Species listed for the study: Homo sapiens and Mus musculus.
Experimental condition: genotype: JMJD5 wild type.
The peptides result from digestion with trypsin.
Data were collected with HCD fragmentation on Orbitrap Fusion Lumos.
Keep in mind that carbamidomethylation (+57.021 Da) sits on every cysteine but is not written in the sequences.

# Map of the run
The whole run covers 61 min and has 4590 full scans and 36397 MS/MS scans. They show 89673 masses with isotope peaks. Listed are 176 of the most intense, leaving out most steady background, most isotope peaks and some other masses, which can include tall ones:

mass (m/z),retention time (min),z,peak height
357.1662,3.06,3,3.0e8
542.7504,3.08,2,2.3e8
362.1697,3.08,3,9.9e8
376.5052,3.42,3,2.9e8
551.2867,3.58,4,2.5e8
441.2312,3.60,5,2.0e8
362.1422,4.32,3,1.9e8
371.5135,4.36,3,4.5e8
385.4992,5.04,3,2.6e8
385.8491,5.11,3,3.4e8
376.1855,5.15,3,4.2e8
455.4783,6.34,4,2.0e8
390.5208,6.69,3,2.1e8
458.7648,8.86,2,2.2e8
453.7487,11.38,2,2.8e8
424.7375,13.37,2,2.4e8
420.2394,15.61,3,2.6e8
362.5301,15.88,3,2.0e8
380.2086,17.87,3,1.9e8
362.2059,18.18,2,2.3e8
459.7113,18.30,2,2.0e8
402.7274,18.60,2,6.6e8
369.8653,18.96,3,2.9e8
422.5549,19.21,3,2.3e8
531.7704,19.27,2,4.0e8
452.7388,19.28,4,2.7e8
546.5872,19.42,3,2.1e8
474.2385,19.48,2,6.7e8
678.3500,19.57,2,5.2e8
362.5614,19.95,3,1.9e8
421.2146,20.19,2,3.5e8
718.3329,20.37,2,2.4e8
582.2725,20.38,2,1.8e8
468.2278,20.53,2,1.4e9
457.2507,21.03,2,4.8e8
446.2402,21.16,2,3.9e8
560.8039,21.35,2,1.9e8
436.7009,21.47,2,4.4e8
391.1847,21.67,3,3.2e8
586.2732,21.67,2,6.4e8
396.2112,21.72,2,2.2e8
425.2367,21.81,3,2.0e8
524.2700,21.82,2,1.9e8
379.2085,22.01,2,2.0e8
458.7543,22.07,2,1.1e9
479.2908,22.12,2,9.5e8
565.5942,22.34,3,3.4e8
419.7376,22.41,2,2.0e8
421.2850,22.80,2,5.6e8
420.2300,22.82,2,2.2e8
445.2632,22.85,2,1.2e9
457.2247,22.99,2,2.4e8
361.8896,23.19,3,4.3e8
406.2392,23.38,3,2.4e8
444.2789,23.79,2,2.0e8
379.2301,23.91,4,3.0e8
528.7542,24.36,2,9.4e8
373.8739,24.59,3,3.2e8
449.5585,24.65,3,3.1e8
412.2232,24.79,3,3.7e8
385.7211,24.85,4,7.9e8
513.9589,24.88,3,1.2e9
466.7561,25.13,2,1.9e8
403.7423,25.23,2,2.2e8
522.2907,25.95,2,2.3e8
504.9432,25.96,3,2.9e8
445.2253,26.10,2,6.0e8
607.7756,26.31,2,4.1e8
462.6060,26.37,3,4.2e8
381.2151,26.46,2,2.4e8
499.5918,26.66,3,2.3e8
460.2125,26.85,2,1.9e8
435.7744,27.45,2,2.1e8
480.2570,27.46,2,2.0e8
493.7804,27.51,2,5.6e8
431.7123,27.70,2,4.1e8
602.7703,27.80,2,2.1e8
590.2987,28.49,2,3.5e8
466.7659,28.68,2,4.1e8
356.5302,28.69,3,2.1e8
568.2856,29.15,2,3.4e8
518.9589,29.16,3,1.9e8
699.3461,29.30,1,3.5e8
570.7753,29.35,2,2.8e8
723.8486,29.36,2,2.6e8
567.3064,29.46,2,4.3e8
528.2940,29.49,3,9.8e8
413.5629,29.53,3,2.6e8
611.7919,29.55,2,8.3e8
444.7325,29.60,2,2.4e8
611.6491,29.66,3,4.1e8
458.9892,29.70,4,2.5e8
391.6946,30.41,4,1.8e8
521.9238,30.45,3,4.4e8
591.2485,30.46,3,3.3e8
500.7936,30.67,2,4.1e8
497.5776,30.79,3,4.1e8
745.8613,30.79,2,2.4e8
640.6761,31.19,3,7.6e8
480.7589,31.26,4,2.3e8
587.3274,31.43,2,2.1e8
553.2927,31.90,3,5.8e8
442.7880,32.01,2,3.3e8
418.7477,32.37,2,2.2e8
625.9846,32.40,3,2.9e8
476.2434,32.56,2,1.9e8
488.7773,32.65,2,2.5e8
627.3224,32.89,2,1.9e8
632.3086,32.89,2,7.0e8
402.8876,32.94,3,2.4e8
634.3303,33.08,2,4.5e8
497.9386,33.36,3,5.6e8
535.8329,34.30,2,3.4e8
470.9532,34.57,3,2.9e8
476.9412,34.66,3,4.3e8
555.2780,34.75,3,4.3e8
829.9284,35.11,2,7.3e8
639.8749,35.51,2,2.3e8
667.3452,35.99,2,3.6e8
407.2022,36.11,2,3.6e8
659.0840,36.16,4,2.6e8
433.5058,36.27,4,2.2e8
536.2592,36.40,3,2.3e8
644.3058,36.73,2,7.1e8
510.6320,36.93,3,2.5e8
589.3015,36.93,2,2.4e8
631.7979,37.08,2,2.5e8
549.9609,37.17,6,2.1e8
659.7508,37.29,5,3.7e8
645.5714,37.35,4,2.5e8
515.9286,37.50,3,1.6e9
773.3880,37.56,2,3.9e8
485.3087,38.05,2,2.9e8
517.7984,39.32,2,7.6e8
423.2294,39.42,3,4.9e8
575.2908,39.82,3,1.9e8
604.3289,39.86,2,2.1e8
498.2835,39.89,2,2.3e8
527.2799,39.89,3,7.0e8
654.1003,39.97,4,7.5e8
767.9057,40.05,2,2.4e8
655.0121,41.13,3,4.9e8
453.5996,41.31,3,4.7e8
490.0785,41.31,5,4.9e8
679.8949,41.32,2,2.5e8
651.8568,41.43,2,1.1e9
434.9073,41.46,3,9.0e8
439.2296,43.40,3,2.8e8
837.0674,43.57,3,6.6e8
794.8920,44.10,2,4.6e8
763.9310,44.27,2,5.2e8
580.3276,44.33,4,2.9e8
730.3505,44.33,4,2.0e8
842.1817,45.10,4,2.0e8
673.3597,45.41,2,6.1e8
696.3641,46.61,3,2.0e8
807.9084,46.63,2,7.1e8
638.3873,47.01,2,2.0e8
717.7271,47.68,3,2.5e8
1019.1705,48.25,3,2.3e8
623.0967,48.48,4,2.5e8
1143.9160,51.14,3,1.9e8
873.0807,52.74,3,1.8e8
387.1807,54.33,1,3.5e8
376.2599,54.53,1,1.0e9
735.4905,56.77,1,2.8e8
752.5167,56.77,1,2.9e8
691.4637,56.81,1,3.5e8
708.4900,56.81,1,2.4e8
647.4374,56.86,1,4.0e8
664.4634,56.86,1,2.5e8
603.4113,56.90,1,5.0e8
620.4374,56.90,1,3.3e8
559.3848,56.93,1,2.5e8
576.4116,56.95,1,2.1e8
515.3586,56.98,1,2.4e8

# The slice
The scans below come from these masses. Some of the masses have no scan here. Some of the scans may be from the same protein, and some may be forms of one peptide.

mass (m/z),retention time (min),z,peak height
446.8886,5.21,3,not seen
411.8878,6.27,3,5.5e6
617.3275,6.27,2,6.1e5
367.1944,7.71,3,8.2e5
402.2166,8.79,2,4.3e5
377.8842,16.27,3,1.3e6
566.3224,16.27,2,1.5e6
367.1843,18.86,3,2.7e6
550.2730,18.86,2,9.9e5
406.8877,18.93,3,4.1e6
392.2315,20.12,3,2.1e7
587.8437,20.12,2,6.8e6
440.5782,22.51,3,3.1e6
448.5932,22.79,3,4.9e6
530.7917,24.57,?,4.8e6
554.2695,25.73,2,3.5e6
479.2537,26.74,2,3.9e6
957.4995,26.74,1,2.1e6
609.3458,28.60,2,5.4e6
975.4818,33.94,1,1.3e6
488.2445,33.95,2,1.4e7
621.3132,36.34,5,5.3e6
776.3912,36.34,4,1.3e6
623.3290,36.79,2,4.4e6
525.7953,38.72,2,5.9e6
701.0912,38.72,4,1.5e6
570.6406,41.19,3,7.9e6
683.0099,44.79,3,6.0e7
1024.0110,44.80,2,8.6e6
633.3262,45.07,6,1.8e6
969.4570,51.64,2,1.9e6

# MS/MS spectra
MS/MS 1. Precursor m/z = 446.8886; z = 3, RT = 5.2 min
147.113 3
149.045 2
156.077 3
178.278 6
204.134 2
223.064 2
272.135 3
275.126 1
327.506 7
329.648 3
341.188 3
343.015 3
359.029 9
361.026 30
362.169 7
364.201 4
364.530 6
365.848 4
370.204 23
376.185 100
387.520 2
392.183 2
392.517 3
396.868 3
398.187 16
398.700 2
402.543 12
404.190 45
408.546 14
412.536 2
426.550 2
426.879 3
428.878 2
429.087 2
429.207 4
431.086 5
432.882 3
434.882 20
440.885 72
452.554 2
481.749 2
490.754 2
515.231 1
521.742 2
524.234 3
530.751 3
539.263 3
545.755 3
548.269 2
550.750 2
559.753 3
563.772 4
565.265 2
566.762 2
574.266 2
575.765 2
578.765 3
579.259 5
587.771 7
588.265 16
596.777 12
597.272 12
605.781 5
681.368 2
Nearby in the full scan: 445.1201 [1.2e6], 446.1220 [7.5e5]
Sequence: DDRRDRYSAGK
Estimated probability: 90%
Source protein: Probable ATP-dependent RNA helicase DDX5 (DDX5, P17844)
Peak assignments: 147.113 y1; 204.134 y2; 272.135 b4^2; 329.648 b5^2; 341.188 y6^2; 370.204 y9^3; 398.700 y7^2; 408.546 y10^3; 440.885 parent-18^3; 524.234 b8-17^2; 559.753 b9-17^2; 587.771 b10-18^2; 588.265 b10-17^2; 596.777 b10^2; 681.368 y6

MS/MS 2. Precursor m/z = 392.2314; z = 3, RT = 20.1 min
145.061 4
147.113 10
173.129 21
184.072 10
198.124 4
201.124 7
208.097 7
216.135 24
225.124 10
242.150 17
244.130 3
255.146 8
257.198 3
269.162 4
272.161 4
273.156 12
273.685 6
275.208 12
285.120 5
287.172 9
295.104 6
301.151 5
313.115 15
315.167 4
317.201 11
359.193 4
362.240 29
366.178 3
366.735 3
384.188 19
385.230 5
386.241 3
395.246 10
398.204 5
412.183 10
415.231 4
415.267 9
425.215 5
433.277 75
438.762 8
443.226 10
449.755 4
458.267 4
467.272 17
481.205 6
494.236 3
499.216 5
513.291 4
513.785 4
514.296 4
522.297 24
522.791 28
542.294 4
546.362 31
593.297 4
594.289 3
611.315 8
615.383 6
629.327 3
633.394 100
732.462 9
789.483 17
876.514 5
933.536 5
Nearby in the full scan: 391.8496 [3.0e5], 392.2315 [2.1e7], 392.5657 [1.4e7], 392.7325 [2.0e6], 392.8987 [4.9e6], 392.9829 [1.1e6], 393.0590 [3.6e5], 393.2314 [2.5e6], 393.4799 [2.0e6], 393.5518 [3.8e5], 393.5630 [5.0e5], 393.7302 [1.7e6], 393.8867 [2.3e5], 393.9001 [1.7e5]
Sequence: LQGSGVSLASKK
Estimated probability: 99%
Source protein: Neuroblast differentiation-associated protein AHNAK (AHNAK, Q09666)
Peak assignments: 145.061 internal GS; 147.113 y1; 173.129 internal SL-28; 198.124 internal SK-18; 201.124 internal SL; 216.135 internal SK; 225.124 b2-17; 242.150 b2; 244.130 internal SGV; 257.198 y2-18; 269.162 internal ASK-18; 272.161 internal SLA; 273.685 y5^2; 275.208 y2; 287.172 internal ASK; 301.151 internal GSGV; 317.201 y6^2; 359.193 internal SLAS; 362.240 y3; 366.735 y7^2; 386.241 y8-18^2; 395.246 y8^2; 415.231 a5; 415.267 y4-18; 425.215 b5-18; 433.277 y4; 438.762 y9^2; 443.226 b5; 458.267 y10-18^2; 467.272 y10^2; 514.296 a6; 522.297 y11-18^2; 522.791 y11-17^2; 542.294 b6; 546.362 y5; 611.315 b7-18; 615.383 y6-18; 629.327 b7; 633.394 y6; 732.462 y7; 789.483 y8; 876.514 y9; 933.536 y10

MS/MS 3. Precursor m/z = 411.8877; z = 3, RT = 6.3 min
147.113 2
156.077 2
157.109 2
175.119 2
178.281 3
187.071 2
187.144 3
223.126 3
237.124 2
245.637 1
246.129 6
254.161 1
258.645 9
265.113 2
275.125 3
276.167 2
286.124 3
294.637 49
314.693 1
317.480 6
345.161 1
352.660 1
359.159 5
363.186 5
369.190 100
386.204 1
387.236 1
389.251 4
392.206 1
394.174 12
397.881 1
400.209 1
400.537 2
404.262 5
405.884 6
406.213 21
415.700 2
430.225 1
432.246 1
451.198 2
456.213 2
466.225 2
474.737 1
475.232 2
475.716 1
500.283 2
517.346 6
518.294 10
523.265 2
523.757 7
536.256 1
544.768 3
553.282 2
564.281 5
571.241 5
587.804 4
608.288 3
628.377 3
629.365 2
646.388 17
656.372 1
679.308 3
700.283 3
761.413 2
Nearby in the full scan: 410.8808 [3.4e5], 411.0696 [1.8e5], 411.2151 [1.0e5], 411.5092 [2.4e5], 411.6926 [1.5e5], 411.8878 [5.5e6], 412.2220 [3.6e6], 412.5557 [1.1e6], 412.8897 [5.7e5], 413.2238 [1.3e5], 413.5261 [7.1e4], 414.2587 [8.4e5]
Sequence: RRCDELTRK
Estimated probability: 99%
Source protein: Probable ATP-dependent RNA helicase DDX5 (DDX5, P17844)
Peak assignments: 147.113 y1; 157.109 b2^2; 237.124 b3^2; 286.124 b4-17^2; 294.637 b4^2; 314.693 y5-18^2; 359.159 b5^2; 387.236 y3-17; 404.262 y3; 405.884 parent-18^3; 406.213 parent-17^3; 415.700 b6^2; 456.213 b3-17; 466.225 b7^2; 500.283 internal ELTR; 517.346 y4; 571.241 b4-17; 628.377 y5-18; 629.365 y5-17; 646.388 y5; 700.283 b5-17; 761.413 y6

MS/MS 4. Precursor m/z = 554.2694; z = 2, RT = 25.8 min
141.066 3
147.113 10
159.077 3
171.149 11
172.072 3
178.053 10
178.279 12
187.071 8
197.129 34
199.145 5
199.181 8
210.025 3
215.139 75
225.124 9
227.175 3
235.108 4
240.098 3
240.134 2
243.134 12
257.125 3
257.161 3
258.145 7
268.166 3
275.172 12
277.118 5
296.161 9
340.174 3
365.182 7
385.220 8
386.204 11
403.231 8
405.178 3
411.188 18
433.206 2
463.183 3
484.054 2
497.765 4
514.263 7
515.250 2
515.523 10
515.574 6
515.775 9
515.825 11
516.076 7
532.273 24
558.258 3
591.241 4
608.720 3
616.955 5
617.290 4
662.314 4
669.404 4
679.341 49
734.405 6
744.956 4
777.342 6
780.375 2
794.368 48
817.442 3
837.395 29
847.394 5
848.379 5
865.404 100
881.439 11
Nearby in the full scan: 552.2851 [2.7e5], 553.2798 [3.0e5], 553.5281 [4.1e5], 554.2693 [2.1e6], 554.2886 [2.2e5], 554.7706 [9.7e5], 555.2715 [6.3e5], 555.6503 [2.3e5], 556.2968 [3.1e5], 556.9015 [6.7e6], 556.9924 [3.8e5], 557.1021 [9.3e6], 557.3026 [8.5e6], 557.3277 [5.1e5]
Sequence: EIADFEQQK
Estimated probability: 99%
Source protein: Centrosomal P4.1-associated protein (CPAP, Q9HC77)
Peak assignments: 147.113 y1; 159.077 internal AD-28; 187.071 internal AD; 215.139 a2; 225.124 b2-18; 243.134 b2; 257.125 internal QQ; 257.161 y2-18; 258.145 y2-17; 275.172 y2; 277.118 internal FE; 296.161 b3-18; 340.174 y5^2; 385.220 y3-18; 386.204 y3-17; 403.231 y3; 405.178 internal FEQ; 411.188 b4-18; 433.206 y7^2; 463.183 internal ADFE; 514.263 y4-18; 515.250 y4-17; 532.273 y4; 558.258 b5-18; 662.314 y5-17; 679.341 y5; 777.342 y6-17; 794.368 y6; 847.394 y7-18; 848.379 y7-17; 865.404 y7

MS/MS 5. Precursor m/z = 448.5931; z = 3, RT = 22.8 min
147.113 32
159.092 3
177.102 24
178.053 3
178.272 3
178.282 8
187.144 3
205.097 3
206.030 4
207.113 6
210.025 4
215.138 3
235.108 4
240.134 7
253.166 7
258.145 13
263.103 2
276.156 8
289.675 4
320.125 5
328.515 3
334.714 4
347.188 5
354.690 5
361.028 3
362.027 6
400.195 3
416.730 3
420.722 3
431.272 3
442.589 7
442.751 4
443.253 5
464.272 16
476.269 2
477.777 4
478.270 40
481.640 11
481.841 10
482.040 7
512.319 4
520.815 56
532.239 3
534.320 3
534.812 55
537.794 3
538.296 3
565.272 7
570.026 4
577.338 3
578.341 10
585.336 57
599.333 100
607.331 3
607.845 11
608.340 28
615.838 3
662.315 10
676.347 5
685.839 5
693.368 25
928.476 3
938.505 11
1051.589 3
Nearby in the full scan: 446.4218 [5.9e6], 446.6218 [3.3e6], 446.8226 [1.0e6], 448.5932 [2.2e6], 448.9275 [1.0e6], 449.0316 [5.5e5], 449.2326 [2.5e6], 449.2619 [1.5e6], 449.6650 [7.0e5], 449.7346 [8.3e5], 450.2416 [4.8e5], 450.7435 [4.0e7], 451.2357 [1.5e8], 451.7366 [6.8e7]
Sequence: LRIERESALEK
Estimated probability: 99%
Source protein: Centrosomal P4.1-associated protein (CPAP, Q9HC77)
Peak assignments: 147.113 y1; 253.166 b2-17; 258.145 y2-18; 276.156 y2; 334.714 b5^2; 416.730 y7^2; 442.589 parent-18^3; 442.751 b7^2; 443.253 y4-17; 478.270 b8^2; 512.319 b4; 534.812 b9^2; 537.794 y9^2; 538.296 y9^2 M+1; 599.333 b10^2; 607.331 y10-17^2; 615.838 y10^2; 676.347 y6; 938.505 b8-17; 1051.589 b9-17

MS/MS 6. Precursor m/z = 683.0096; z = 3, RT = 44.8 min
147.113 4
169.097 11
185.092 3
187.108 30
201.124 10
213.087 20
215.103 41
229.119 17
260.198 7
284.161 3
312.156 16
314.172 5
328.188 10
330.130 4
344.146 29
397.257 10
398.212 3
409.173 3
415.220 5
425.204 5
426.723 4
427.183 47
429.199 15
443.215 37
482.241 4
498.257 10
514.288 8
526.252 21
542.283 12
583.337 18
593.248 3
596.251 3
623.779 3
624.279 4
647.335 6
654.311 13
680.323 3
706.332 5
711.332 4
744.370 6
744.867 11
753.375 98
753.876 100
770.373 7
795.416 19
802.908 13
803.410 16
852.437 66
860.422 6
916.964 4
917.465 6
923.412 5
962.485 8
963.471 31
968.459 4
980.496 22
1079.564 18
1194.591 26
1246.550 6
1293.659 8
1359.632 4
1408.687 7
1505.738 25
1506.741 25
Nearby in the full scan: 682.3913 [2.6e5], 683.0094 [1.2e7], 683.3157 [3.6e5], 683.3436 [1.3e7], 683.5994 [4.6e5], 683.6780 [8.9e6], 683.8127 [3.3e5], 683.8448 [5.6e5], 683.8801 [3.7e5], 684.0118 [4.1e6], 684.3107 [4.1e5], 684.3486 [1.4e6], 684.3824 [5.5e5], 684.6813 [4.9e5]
Sequence: VDIDVPDVDVQGPDWHLK
Estimated probability: 99%
Source protein: Neuroblast differentiation-associated protein AHNAK (AHNAK, Q09666)
Peak assignments: 147.113 y1; 185.092 internal PD-28; 187.108 a2; 201.124 internal DI-28; 213.087 internal PD; 215.103 b2; 229.119 internal DI; 260.198 y2; 312.156 internal DVP; 314.172 internal VDV; 328.188 b3; 330.130 internal DVD; 344.146 internal DID; 397.257 y3; 398.212 y6^2; 415.220 a4; 425.204 b4-18; 426.723 y7^2; 427.183 internal DVPD; 429.199 internal DVDV; 443.215 b4; 482.241 y8-17^2; 514.288 a5; 526.252 internal PDVDV; 542.283 b5; 583.337 y4; 647.335 y11^2; 654.311 internal PDVDVQ; 744.370 y13-18^2; 744.867 y13-17^2; 753.375 y13^2; 753.876 y13^2 M+1; 795.416 y6; 802.908 y14^2; 803.410 y14^2 M+1; 852.437 y7; 860.422 y15^2; 916.964 y16^2; 917.465 y16^2 M+1; 962.485 y8-18; 963.471 y8-17; 968.459 b9; 980.496 y8; 1079.564 y9; 1194.591 y10; 1293.659 y11; 1408.687 y12; 1505.738 y13; 1506.741 y13 M+1

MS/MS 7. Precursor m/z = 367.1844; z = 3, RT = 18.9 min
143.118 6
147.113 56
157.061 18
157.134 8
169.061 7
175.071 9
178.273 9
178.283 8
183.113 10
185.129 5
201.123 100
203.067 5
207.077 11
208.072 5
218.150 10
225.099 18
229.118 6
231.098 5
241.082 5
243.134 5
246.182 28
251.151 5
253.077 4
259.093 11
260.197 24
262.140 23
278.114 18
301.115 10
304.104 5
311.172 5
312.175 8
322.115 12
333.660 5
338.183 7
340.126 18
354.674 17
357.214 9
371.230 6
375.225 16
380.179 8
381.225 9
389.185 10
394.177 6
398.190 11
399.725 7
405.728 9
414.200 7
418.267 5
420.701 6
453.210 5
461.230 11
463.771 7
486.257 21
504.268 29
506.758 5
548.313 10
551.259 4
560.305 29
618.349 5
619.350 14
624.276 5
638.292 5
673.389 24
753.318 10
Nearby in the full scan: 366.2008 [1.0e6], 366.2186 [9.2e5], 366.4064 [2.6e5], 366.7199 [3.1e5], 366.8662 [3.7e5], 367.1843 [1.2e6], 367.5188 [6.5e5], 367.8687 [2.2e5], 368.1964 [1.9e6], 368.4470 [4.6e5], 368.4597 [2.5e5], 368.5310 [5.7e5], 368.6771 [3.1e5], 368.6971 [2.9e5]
Sequence: SDSHLGNELK
Estimated probability: 99%
Source protein: Centrosomal P4.1-associated protein (CPAP, Q9HC77)
Peak assignments: 147.113 y1; 175.071 a2; 203.067 b2; 260.197 y2; 301.115 internal GNE; 322.115 internal DSH-18; 338.183 internal SHL; 340.126 internal DSH; 371.230 y3-18; 405.728 y7^2; 414.200 internal LGNE; 453.210 internal DSHL; 486.257 y4-17; 506.758 y9^2; 560.305 y5; 673.389 y6

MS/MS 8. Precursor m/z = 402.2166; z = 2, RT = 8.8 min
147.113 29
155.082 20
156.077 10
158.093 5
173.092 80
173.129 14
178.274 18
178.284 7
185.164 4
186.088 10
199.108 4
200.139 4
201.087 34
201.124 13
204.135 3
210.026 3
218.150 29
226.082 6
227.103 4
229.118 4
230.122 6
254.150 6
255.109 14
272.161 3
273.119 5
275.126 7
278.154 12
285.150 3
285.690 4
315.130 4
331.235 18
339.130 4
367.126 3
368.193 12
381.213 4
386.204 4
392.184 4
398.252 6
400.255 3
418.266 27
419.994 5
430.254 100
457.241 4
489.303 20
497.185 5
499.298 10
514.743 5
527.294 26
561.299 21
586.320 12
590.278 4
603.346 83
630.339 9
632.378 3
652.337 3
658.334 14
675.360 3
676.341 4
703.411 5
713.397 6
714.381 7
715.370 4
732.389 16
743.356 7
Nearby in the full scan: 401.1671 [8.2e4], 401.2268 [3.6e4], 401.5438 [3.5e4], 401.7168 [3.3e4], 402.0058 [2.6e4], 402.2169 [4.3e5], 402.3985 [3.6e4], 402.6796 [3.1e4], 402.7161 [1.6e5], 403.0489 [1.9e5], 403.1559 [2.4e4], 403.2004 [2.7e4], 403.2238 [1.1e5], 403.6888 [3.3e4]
Sequence: AENASLAK
Estimated probability: 99%
Source protein: Centrosomal P4.1-associated protein (CPAP, Q9HC77)
Peak assignments: 147.113 y1; 158.093 internal NA-28; 173.092 a2; 186.088 internal NA; 200.139 y2-18; 201.087 b2; 201.124 y2-17; 218.150 y2; 254.150 internal ASL-18; 255.109 internal NAS-18; 272.161 internal ASL; 273.119 internal NAS; 315.130 b3; 331.235 y3; 386.204 internal NASL; 400.255 y4-18; 418.266 y4; 489.303 y5; 586.320 y6-17; 603.346 y6; 714.381 y7-18; 715.370 y7-17; 732.389 y7

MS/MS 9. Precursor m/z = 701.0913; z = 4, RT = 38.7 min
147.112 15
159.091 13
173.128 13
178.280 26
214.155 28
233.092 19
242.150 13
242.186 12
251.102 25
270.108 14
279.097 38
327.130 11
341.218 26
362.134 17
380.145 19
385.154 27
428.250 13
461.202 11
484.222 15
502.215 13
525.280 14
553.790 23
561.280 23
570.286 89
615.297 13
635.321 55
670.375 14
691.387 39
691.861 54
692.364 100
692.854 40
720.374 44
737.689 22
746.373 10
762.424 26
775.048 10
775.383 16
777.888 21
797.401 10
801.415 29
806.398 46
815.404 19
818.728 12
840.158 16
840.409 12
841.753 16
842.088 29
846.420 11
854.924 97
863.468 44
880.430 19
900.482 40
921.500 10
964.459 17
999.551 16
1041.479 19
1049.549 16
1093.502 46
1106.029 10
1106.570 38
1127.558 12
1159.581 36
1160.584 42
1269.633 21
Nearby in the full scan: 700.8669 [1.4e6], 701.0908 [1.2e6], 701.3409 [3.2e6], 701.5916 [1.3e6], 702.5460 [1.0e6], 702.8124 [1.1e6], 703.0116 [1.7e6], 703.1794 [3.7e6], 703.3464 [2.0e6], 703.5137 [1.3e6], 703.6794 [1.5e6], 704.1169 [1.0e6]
Sequence: YDTVLKDEEPGDGLYGWTAPRQYK
Estimated probability: 99%
Source protein: G patch domain-containing protein 1 (GPATCH1, Q9BRR8)
Peak assignments: 147.112 y1; 159.091 immonium W; 242.186 internal LK; 251.102 a2; 270.108 internal PGD; 279.097 b2; 327.130 internal PGDG; 362.134 b3-18; 380.145 b3; 461.202 b4-18; 502.215 internal KDEE; 525.280 y8^2; 553.790 y9^2; 570.286 y15^3; 635.321 y10^2; 691.387 y5; 691.861 y11^2; 720.374 y12^2; 762.424 y6; 775.048 y20^3; 775.383 y20^3 M+1; 777.888 y13^2; 806.398 y14^2; 841.753 y22^3; 842.088 y22^3 M+1; 854.924 y15^2; 863.468 y7; 964.459 b8; 1041.479 y18^2; 1049.549 y8; 1093.502 b9; 1106.570 y9; 1269.633 y10

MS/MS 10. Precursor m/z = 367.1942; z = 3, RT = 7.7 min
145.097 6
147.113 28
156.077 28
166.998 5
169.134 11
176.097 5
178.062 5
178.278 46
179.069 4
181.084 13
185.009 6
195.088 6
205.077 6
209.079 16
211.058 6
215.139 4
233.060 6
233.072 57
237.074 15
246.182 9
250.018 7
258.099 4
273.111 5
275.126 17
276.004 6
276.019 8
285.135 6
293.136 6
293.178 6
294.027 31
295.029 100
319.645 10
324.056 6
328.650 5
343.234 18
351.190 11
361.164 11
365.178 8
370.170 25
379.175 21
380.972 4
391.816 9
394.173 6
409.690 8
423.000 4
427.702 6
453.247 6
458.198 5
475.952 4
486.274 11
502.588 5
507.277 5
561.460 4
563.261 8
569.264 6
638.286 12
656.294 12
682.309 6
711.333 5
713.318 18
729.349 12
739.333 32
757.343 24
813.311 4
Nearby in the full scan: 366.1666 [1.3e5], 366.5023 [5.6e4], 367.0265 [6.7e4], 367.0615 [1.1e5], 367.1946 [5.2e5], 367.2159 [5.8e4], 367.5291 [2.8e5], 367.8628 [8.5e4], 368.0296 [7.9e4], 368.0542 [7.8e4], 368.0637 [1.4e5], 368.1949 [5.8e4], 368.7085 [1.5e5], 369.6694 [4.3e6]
Sequence: GHRMSSTPVK
Estimated probability: 99%
Source protein: Centrosomal P4.1-associated protein (CPAP, Q9HC77)
Peak assignments: 147.113 y1; 176.097 b3^2; 195.088 b2; 246.182 y2; 285.135 b5^2; 319.645 b6-18^2; 328.650 b6^2; 343.234 y3; 351.190 b3; 370.170 b7-18^2; 379.175 b7^2; 427.702 b8^2; 453.247 y8^2; 569.264 b5; 638.286 b6-18; 656.294 b6; 729.349 a7; 739.333 b7-18; 757.343 b7

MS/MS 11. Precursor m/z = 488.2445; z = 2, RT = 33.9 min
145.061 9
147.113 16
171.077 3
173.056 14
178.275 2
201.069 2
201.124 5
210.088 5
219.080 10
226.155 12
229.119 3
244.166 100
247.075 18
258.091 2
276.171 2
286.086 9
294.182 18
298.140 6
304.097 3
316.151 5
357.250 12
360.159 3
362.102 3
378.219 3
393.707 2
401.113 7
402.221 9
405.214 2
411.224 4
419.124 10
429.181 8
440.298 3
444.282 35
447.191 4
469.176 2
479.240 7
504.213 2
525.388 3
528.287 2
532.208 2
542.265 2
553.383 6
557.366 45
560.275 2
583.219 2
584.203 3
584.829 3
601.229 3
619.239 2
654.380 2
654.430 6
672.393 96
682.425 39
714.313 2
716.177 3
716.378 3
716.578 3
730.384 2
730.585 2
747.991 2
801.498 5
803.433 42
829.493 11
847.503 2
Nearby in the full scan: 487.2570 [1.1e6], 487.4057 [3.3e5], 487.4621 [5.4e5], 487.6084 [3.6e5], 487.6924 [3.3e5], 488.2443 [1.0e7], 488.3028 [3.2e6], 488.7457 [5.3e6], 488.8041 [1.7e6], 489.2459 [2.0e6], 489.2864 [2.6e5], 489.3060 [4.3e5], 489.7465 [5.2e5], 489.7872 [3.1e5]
Sequence: GDMDISLPK
Estimated probability: 99%
Source protein: Neuroblast differentiation-associated protein AHNAK (AHNAK, Q09666)
Peak assignments: 145.061 a2; 147.113 y1; 173.056 b2; 201.124 internal IS; 219.080 internal DM-28; 226.155 y2-18; 229.119 internal DI; 244.166 y2; 247.075 internal DM; 286.086 b3-18; 298.140 internal DIS-18; 304.097 b3; 316.151 internal DIS; 357.250 y3; 360.159 internal MDI; 362.102 internal DMD; 393.707 y7-17^2; 401.113 b4-18; 402.221 y7^2; 419.124 b4; 444.282 y4; 447.191 internal MDIS; 479.240 parent-18^2; 504.213 a5; 532.208 b5; 557.366 y5; 601.229 b6-18; 619.239 b6; 654.380 y6-18; 672.393 y6; 714.313 b7-18; 803.433 y7
Probable second peptide in the scan: GRLIIEFK/2 at m/z 488.30, with 294.182 y2; 440.298 b4; 553.383 b5; 682.425 b6; 829.493 b7

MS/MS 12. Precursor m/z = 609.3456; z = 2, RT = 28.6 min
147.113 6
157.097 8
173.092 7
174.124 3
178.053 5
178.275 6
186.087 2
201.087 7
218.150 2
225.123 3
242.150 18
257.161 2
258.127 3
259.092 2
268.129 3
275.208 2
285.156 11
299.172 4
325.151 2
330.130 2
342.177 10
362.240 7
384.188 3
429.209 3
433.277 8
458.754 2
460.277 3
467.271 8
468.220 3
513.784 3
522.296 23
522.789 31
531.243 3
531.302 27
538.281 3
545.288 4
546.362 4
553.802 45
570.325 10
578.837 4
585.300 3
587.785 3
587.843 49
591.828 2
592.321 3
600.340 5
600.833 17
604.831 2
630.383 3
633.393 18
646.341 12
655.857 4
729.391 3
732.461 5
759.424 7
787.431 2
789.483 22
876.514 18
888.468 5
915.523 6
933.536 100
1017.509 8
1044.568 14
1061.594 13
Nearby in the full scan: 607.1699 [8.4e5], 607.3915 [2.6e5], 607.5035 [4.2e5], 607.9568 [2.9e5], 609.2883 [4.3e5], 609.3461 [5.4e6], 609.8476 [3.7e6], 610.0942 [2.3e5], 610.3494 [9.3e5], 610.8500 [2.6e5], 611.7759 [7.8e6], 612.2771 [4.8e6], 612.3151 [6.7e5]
Against scan 2, the neutral mass is about 43.00 Da heavier. The peaks in common include scan 2's y4, y5, y6, y7, y8, y9, y10 and y10^2. Shifted by that mass: scan 2's b2 to 285.156, b6 to 585.300.
Sequence: (carb)-LQGSGVSLASKK
Estimated probability: 85%
Source protein: Neuroblast differentiation-associated protein AHNAK (AHNAK, Q09666)
Peak assignments: 147.113 y1; 157.097 b1; 186.087 internal QG; 257.161 a2; 268.129 b2-17; 275.208 y2; 285.156 b2; 325.151 b3-17; 342.177 b3; 362.240 y3; 429.209 b4; 433.277 y4; 458.754 y10-17^2; 467.271 y10^2; 468.220 b5-18; 522.296 y11-18^2; 522.789 y11-17^2; 531.302 y11^2; 546.362 y5; 585.300 b6; 600.340 parent-18^2; 600.833 parent-17^2; 633.393 y6; 732.461 y7; 789.483 y8; 876.514 y9; 915.523 y10-18; 933.536 y10; 1044.568 y11-17; 1061.594 y11

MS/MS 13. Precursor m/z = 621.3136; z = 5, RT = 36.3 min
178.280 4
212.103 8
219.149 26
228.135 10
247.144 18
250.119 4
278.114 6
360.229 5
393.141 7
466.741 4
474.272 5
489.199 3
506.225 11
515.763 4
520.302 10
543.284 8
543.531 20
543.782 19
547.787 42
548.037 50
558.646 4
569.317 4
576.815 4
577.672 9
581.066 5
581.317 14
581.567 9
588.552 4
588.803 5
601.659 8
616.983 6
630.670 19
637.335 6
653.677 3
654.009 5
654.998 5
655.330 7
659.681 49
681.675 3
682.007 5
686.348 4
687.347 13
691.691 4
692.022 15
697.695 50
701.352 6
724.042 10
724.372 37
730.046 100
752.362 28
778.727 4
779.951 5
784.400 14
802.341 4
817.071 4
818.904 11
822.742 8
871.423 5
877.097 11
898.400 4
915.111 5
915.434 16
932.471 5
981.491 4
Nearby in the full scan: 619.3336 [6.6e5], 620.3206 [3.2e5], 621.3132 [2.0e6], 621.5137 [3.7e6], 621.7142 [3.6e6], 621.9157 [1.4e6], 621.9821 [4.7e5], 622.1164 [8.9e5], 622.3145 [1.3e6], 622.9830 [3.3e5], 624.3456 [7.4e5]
Sequence: FVINYDYPNSSEDYIHRIGRTARSTK
Estimated probability: 98%
Source protein: Probable ATP-dependent RNA helicase DDX5 (DDX5, P17844)
Peak assignments: 212.103 internal PN; 219.149 a2; 228.135 internal IN; 247.144 b2; 250.119 internal NY-28; 278.114 internal NY; 360.229 b3; 393.141 internal NYD; 474.272 b4; 506.225 internal INYD; 520.302 y13^3; 558.646 y14^3; 601.659 y15^3; 630.670 y16^3; 637.335 b5; 659.681 y17^3; 697.695 y18^3; 730.046 y19^3; 752.362 b6; 779.951 y13^2; 784.400 y20^3; 822.742 y21^3; 871.423 b22^3; 877.097 y22^3; 898.400 b7-17; 915.111 y23^3

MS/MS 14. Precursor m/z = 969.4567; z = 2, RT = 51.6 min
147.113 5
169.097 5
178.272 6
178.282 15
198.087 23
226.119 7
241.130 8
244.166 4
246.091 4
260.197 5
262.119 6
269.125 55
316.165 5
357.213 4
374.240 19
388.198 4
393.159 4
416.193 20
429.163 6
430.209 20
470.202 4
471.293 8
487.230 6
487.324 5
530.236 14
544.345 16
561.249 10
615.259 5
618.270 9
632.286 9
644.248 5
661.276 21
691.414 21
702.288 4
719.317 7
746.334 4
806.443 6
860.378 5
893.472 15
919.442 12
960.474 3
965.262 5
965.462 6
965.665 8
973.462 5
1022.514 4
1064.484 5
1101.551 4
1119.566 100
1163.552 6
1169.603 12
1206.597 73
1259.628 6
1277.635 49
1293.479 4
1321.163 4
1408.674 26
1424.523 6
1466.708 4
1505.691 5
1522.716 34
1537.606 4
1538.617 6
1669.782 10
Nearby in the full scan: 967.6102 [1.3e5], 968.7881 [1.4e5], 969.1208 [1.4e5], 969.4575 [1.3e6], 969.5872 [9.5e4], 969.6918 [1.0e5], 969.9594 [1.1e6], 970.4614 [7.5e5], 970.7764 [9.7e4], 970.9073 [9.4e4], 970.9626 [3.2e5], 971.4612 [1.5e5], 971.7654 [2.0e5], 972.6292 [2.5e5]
Sequence: (carb)-GPAFNMASPESDFGINLK
Estimated probability: 90%
Source protein: Neuroblast differentiation-associated protein AHNAK (AHNAK, Q09666)
Peak assignments: 147.113 y1; 169.097 internal PA; 198.087 b2; 241.130 a3; 246.091 internal NM; 260.197 y2; 262.119 internal FN; 269.125 b3; 316.165 internal PAF; 357.213 y3-17; 374.240 y3; 388.198 a4; 393.159 internal FNM; 416.193 b4; 429.163 internal PESD; 430.209 internal PAFN; 487.324 y4; 530.236 b5; 544.345 y5; 561.249 internal PAFNM; 632.286 internal PAFNMA; 644.248 b6-17; 661.276 b6; 691.414 y6; 806.443 y7; 893.472 y8; 919.442 y17^2; 1022.514 y9; 1101.551 y10-18; 1119.566 y10; 1206.597 y11; 1259.628 y12-18; 1277.635 y12; 1408.674 y13; 1505.691 y14-17; 1522.716 y14; 1669.782 y15

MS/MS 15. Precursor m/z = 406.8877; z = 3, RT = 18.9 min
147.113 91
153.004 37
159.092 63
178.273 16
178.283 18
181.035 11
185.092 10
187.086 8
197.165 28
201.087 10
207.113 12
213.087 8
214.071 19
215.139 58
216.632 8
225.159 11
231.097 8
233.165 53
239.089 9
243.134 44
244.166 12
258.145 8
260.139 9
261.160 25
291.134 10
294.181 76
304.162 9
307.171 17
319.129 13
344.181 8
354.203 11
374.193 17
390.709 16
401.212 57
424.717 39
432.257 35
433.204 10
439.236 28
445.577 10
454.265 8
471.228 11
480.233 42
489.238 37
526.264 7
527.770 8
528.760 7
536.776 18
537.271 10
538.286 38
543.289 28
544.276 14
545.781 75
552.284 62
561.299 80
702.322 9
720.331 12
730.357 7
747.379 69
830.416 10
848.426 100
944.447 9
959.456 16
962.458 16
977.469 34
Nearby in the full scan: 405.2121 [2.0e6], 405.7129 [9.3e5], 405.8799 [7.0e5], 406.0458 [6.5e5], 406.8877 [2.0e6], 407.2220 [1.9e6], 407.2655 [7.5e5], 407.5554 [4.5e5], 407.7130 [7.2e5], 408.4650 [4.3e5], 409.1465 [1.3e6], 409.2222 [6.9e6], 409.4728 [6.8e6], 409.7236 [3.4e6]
Sequence: KLETWEREK
Estimated probability: 99%
Source protein: Centrosomal P4.1-associated protein (CPAP, Q9HC77)
Peak assignments: 147.113 y1; 159.092 immonium W; 213.087 internal ET-18; 215.139 internal LE-28; 216.632 y3^2; 225.159 b2-17; 231.097 internal ET; 243.134 internal LE; 258.145 y2-18; 344.181 internal LET; 354.203 b3-17; 374.193 y5^2; 401.212 parent-17^3; 424.717 y6^2; 432.257 y3; 454.265 b4-18; 480.233 y7-18^2; 489.238 y7^2; 527.770 b8-18^2; 536.776 b8^2; 537.271 y8-17^2; 543.289 y4-18; 544.276 y4-17; 545.781 y8^2; 561.299 y4; 730.357 y5-17; 747.379 y5; 830.416 y6-18; 848.426 y6; 959.456 y7-18; 977.469 y7

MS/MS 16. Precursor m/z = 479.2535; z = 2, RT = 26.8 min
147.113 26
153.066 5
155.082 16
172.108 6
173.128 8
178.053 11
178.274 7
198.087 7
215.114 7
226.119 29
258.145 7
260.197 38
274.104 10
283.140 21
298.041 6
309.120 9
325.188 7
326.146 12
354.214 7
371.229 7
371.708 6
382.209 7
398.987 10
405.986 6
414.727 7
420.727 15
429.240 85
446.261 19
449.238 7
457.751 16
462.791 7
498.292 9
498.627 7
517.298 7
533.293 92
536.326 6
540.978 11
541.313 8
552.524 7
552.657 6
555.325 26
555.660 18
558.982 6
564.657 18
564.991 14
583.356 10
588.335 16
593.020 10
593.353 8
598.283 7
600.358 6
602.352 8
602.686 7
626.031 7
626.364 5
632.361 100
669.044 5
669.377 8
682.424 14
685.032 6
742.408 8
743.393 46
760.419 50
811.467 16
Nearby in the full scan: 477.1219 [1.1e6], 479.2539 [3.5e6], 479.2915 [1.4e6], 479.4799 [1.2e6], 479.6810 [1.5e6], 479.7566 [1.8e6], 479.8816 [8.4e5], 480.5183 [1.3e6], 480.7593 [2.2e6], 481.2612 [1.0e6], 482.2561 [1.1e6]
Sequence: (carb)-GPQVSGELK
Estimated probability: 85%
Source protein: Neuroblast differentiation-associated protein AHNAK (AHNAK, Q09666)
Peak assignments: 147.113 y1; 198.087 b2; 226.119 internal PQ; 258.145 y5-18^2; 260.197 y2; 274.104 internal SGE; 309.120 b3-17; 325.188 internal PQV; 326.146 b3; 371.229 y3-18; 371.708 y7-18^2; 420.727 y8-17^2; 429.240 y8^2; 446.261 y4; 533.293 y5; 598.283 internal PQVSGE; 632.361 y6; 742.408 y7-18; 743.393 y7-17; 760.419 y7

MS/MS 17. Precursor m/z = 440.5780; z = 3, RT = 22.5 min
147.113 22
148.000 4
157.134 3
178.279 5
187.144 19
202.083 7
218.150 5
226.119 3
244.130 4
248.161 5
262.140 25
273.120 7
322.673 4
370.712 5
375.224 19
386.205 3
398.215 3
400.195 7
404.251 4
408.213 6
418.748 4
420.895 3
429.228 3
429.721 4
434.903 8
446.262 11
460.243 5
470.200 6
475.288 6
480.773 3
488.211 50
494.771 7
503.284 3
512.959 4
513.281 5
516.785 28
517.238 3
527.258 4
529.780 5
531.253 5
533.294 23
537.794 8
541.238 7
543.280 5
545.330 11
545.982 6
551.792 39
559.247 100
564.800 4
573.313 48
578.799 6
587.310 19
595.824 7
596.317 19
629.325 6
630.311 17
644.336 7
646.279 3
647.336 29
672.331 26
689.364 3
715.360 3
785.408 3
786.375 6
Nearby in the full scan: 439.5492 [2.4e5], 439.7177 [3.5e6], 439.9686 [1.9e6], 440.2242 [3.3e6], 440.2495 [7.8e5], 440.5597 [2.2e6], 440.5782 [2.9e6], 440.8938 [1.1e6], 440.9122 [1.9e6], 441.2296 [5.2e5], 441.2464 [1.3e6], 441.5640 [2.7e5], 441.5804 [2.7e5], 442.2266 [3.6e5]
Sequence: RGEGLARFTNAK
Estimated probability: 99%
Source protein: Centrosomal P4.1-associated protein (CPAP, Q9HC77)
Peak assignments: 147.113 y1; 218.150 y2; 370.712 b7^2; 400.195 b4; 434.903 parent-17^3; 494.771 b9^2; 513.281 b5; 543.280 b10-17^2; 551.792 b10^2; 573.313 y11-18^2; 578.799 b11-17^2; 587.310 b11^2
Probable second peptide in the scan: ERSDALNSAIDK/3 at m/z 440.22, with 262.140 y2; 375.224 y3; 446.262 y4; 488.211 b4; 533.294 y5; 559.247 b5; 647.336 y6; 672.331 b6; 786.375 b7

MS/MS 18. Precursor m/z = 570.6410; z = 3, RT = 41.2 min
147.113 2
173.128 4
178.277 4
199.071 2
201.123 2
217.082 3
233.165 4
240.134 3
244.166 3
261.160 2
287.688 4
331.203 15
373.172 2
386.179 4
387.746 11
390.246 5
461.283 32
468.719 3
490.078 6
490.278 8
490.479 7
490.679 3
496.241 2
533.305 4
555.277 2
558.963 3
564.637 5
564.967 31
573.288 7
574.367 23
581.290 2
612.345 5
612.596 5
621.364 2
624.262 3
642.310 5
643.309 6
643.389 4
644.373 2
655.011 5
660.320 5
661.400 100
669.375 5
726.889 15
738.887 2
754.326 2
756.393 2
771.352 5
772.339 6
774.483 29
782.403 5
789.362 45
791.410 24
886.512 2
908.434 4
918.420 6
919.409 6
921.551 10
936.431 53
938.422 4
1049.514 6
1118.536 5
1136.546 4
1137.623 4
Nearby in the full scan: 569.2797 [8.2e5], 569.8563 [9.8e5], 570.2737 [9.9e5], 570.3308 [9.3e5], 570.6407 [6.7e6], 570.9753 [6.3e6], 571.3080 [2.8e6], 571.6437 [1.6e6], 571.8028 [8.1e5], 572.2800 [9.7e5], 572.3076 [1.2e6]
Sequence: KEDSISEFLSLARSK
Estimated probability: 99%
Source protein: G patch domain-containing protein 1 (GPATCH1, Q9BRR8)
Peak assignments: 147.113 y1; 173.128 internal SI-28; 199.071 internal SE-18; 201.123 internal SI; 217.082 internal SE; 233.165 internal FL-28; 240.134 b2-18; 261.160 internal FL; 287.688 y5^2; 331.203 y6^2; 373.172 b3; 386.179 b7-18^2; 387.746 y7^2; 390.246 y3; 461.283 y4; 468.719 b8^2; 555.277 b5-18; 564.637 parent-18^3; 564.967 parent-17^3; 573.288 b5; 574.367 y5; 642.310 b6-18; 643.389 y6-18; 644.373 y6-17; 660.320 b6; 661.400 y6; 669.375 y12^2; 726.889 y13^2; 738.887 b13^2; 771.352 b7-18; 772.339 b7-17; 774.483 y7; 782.403 b14^2; 789.362 b7; 791.410 y14^2; 908.434 a8; 918.420 b8-18; 919.409 b8-17; 921.551 y8; 936.431 b8; 1049.514 b9; 1118.536 b10-18; 1136.546 b10; 1137.623 y10

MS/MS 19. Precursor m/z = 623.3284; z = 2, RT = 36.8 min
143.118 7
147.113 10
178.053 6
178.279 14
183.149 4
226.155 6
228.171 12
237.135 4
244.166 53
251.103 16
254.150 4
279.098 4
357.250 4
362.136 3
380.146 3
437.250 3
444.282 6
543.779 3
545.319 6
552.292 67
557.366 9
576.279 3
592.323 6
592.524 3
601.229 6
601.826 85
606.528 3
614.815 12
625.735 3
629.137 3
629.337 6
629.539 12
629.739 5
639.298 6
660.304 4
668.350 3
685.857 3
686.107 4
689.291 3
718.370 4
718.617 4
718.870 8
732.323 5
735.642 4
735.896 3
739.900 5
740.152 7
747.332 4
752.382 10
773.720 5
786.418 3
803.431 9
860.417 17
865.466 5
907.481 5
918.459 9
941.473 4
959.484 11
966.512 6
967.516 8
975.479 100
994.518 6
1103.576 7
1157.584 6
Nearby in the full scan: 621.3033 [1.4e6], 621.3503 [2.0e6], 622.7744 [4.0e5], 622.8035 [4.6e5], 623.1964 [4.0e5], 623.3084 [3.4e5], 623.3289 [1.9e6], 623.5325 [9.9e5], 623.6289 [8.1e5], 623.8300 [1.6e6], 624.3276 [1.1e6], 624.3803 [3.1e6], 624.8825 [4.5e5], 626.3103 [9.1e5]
Against scan 11, this peptide measures about 270.17 Da heavier. The peaks in common include scan 11's y1, y2, y3, y4, y5 and y7. Shifted by that mass: that scan's b4 to 689.291 (b6 here).
Sequence: (carb)-VKGDMDISLPK
Estimated probability: 90%
Source protein: Neuroblast differentiation-associated protein AHNAK (AHNAK, Q09666)
Peak assignments: 147.113 y1; 226.155 y2-18; 244.166 y2; 254.150 b2-17; 357.250 y3; 444.282 y4; 543.779 y10-17^2; 552.292 y10^2; 557.366 y5; 614.815 parent-17^2; 689.291 b6; 803.431 y7; 918.459 y8; 975.479 y9; 1103.576 y10

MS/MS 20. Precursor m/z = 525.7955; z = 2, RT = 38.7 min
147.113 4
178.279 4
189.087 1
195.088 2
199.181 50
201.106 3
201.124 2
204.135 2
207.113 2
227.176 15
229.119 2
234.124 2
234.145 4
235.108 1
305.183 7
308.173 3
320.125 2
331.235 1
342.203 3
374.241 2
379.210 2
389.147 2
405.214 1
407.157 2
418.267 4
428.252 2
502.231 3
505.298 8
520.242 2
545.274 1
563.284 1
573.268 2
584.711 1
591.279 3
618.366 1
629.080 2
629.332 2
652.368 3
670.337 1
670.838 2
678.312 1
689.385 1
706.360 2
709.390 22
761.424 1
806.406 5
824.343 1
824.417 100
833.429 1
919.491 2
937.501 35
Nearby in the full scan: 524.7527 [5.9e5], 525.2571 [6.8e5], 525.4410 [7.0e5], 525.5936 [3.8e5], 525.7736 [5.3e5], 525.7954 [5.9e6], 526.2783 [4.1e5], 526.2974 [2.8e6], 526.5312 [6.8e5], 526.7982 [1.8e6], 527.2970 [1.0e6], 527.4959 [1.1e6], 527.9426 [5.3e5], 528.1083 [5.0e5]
Sequence: ILDGFSLASK
Estimated probability: 99%
Source protein: G patch domain-containing protein 1 (GPATCH1, Q9BRR8)
Peak assignments: 147.113 y1; 199.181 a2; 201.124 internal SL; 207.113 internal FS-28; 227.176 b2; 229.119 internal LD; 234.145 y2; 235.108 internal FS; 305.183 y3; 320.125 internal DGF; 342.203 b3; 405.214 internal GFSL; 407.157 internal DGFS; 418.267 y4; 505.298 y5; 652.368 y6; 709.390 y7; 806.406 y8-18; 824.417 y8; 919.491 y9-18; 937.501 y9

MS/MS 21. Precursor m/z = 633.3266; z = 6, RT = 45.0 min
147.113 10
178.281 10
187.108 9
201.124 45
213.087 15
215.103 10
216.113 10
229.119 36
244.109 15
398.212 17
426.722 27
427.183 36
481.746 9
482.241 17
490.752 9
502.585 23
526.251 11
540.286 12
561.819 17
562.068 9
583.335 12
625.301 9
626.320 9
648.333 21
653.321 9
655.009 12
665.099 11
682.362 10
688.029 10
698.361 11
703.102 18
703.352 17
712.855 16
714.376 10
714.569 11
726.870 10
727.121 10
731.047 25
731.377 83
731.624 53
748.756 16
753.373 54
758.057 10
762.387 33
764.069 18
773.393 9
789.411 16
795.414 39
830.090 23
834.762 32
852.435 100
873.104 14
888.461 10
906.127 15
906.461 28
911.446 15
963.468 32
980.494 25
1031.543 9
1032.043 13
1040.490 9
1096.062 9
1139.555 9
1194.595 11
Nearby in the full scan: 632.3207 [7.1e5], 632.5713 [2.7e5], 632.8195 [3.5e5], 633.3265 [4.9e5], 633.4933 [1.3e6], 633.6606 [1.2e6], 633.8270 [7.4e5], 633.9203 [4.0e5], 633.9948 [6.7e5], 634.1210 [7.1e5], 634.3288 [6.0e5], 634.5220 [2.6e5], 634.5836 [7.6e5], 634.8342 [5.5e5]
Against scan 6, the neutral mass is about 1747.91 Da heavier. Recurring here: scan 6's y4, y6, y6^2, y7, y7^2, y8, y10 and y13^2.
Sequence: VEGDLKGPEVDIRDPKVDIDVPDVDVQGPDWHLK
Estimated probability: 90%
Source protein: Neuroblast differentiation-associated protein AHNAK (AHNAK, Q09666)
Peak assignments: 147.113 y1; 187.108 internal VD-28; 201.124 a2; 213.087 internal DP; 215.103 internal VD; 229.119 b2; 398.212 y6^2; 426.722 y7^2; 427.183 internal DVPD; 481.746 y8-18^2; 482.241 y8-17^2; 490.752 y8^2; 502.585 y13^3; 526.251 internal PDVDV; 540.286 y9^2; 583.335 y4; 655.009 b18^3; 698.361 y5; 731.047 b20^3; 753.373 y13^2; 758.057 y20^3; 762.387 b14^2; 764.069 b21^3; 795.414 y6; 834.762 b23^3; 852.435 y7; 906.127 b25^3; 906.461 b25^3 M+1; 963.468 y8-17; 980.494 y8; 1096.062 b20^2; 1139.555 b11; 1194.595 y10

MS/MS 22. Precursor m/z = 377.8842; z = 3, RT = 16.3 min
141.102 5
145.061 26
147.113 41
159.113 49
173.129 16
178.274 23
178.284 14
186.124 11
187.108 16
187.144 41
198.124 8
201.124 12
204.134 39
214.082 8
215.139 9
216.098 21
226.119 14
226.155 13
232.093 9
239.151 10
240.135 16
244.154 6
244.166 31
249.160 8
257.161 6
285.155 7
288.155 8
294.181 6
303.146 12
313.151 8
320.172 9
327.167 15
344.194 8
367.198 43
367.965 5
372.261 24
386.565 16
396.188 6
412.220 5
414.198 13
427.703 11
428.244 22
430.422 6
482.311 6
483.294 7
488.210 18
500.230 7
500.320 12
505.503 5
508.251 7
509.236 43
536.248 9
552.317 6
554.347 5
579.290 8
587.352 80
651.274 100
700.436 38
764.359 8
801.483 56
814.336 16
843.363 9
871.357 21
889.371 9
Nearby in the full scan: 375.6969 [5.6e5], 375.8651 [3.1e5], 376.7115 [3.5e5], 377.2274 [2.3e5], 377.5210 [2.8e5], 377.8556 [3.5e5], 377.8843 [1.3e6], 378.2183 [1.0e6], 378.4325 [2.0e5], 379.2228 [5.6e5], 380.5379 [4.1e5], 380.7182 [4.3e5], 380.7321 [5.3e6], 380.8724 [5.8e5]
Sequence: SGSVTLSQKPK
Estimated probability: 99%
Source protein: Centrosomal P4.1-associated protein (CPAP, Q9HC77)
Peak assignments: 145.061 b2; 147.113 y1; 214.082 b3-18; 226.155 y2-18; 232.093 b3; 244.166 y2; 288.155 internal SVT; 294.181 y5^2; 313.151 b4-18; 344.194 internal SQK; 372.261 y3; 414.198 b5-18; 482.311 y4-18; 483.294 y4-17; 500.320 y4; 587.352 y5; 700.436 y6; 801.483 y7

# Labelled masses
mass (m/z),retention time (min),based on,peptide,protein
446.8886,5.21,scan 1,DDRRDRYSAGK,DDX5
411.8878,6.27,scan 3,RRCDELTRK,DDX5
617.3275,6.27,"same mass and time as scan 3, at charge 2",RRCDELTRK,DDX5
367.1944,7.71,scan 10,GHRMSSTPVK,CPAP
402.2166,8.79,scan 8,AENASLAK,CPAP
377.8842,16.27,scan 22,SGSVTLSQKPK,CPAP
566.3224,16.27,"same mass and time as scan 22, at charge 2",SGSVTLSQKPK,CPAP
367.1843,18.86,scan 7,SDSHLGNELK,CPAP
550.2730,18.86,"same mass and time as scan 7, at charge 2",SDSHLGNELK,CPAP
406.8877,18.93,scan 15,KLETWEREK,CPAP
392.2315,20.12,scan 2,LQGSGVSLASKK,AHNAK
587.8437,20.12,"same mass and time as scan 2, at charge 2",LQGSGVSLASKK,AHNAK
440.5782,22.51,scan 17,RGEGLARFTNAK,CPAP
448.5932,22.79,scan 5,LRIERESALEK,CPAP
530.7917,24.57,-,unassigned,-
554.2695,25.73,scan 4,EIADFEQQK,CPAP
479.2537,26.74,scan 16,(carb)-GPQVSGELK,AHNAK
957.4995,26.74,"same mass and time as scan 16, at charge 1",(carb)-GPQVSGELK,AHNAK
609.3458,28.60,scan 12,(carb)-LQGSGVSLASKK,AHNAK
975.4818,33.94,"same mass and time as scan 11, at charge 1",GDMDISLPK,AHNAK
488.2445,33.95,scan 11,GDMDISLPK,AHNAK
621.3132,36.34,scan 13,FVINYDYPNSSEDYIHRIGRTARSTK,DDX5
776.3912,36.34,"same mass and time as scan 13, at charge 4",FVINYDYPNSSEDYIHRIGRTARSTK,DDX5
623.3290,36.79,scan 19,(carb)-VKGDMDISLPK,AHNAK
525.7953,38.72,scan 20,ILDGFSLASK,GPATCH1
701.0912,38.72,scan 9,YDTVLKDEEPGDGLYGWTAPRQYK,GPATCH1
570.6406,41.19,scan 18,KEDSISEFLSLARSK,GPATCH1
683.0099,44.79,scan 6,VDIDVPDVDVQGPDWHLK,AHNAK
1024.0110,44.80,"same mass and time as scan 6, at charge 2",VDIDVPDVDVQGPDWHLK,AHNAK
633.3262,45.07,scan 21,VEGDLKGPEVDIRDPKVDIDVPDVDVQGPDWHLK,AHNAK
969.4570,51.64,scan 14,(carb)-GPAFNMASPESDFGINLK,AHNAK

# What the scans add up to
- Scans 1, 3 and 13: 3 peptides of Probable ATP-dependent RNA helicase DDX5 (DDX5, P17844). These scans cover residues 352-360, 412-437 and 491-501 of its 614 residues.
- Scans 2, 6, 11, 12, 14, 16, 19 and 21: 7 peptides of Neuroblast differentiation-associated protein AHNAK (AHNAK, Q09666). These scans cover residues 4170-4187, 4607-4651, 5426-5434, 5545-5562 and 5848-5859 of its 5890 residues.
- Scans 4, 5, 7, 8, 10, 15, 17 and 22: 8 peptides of Centrosomal P4.1-associated protein (CPAP, Q9HC77). These scans cover residues 378-389, 448-458, 560-568, 610-619, 879-888, 922-940 and 944-952 of its 1338 residues.
- Scans 9, 18 and 20: 3 peptides of G patch domain-containing protein 1 (GPATCH1, Q9BRR8). These scans cover residues 307-330, 345-354 and 692-706 of its 931 residues.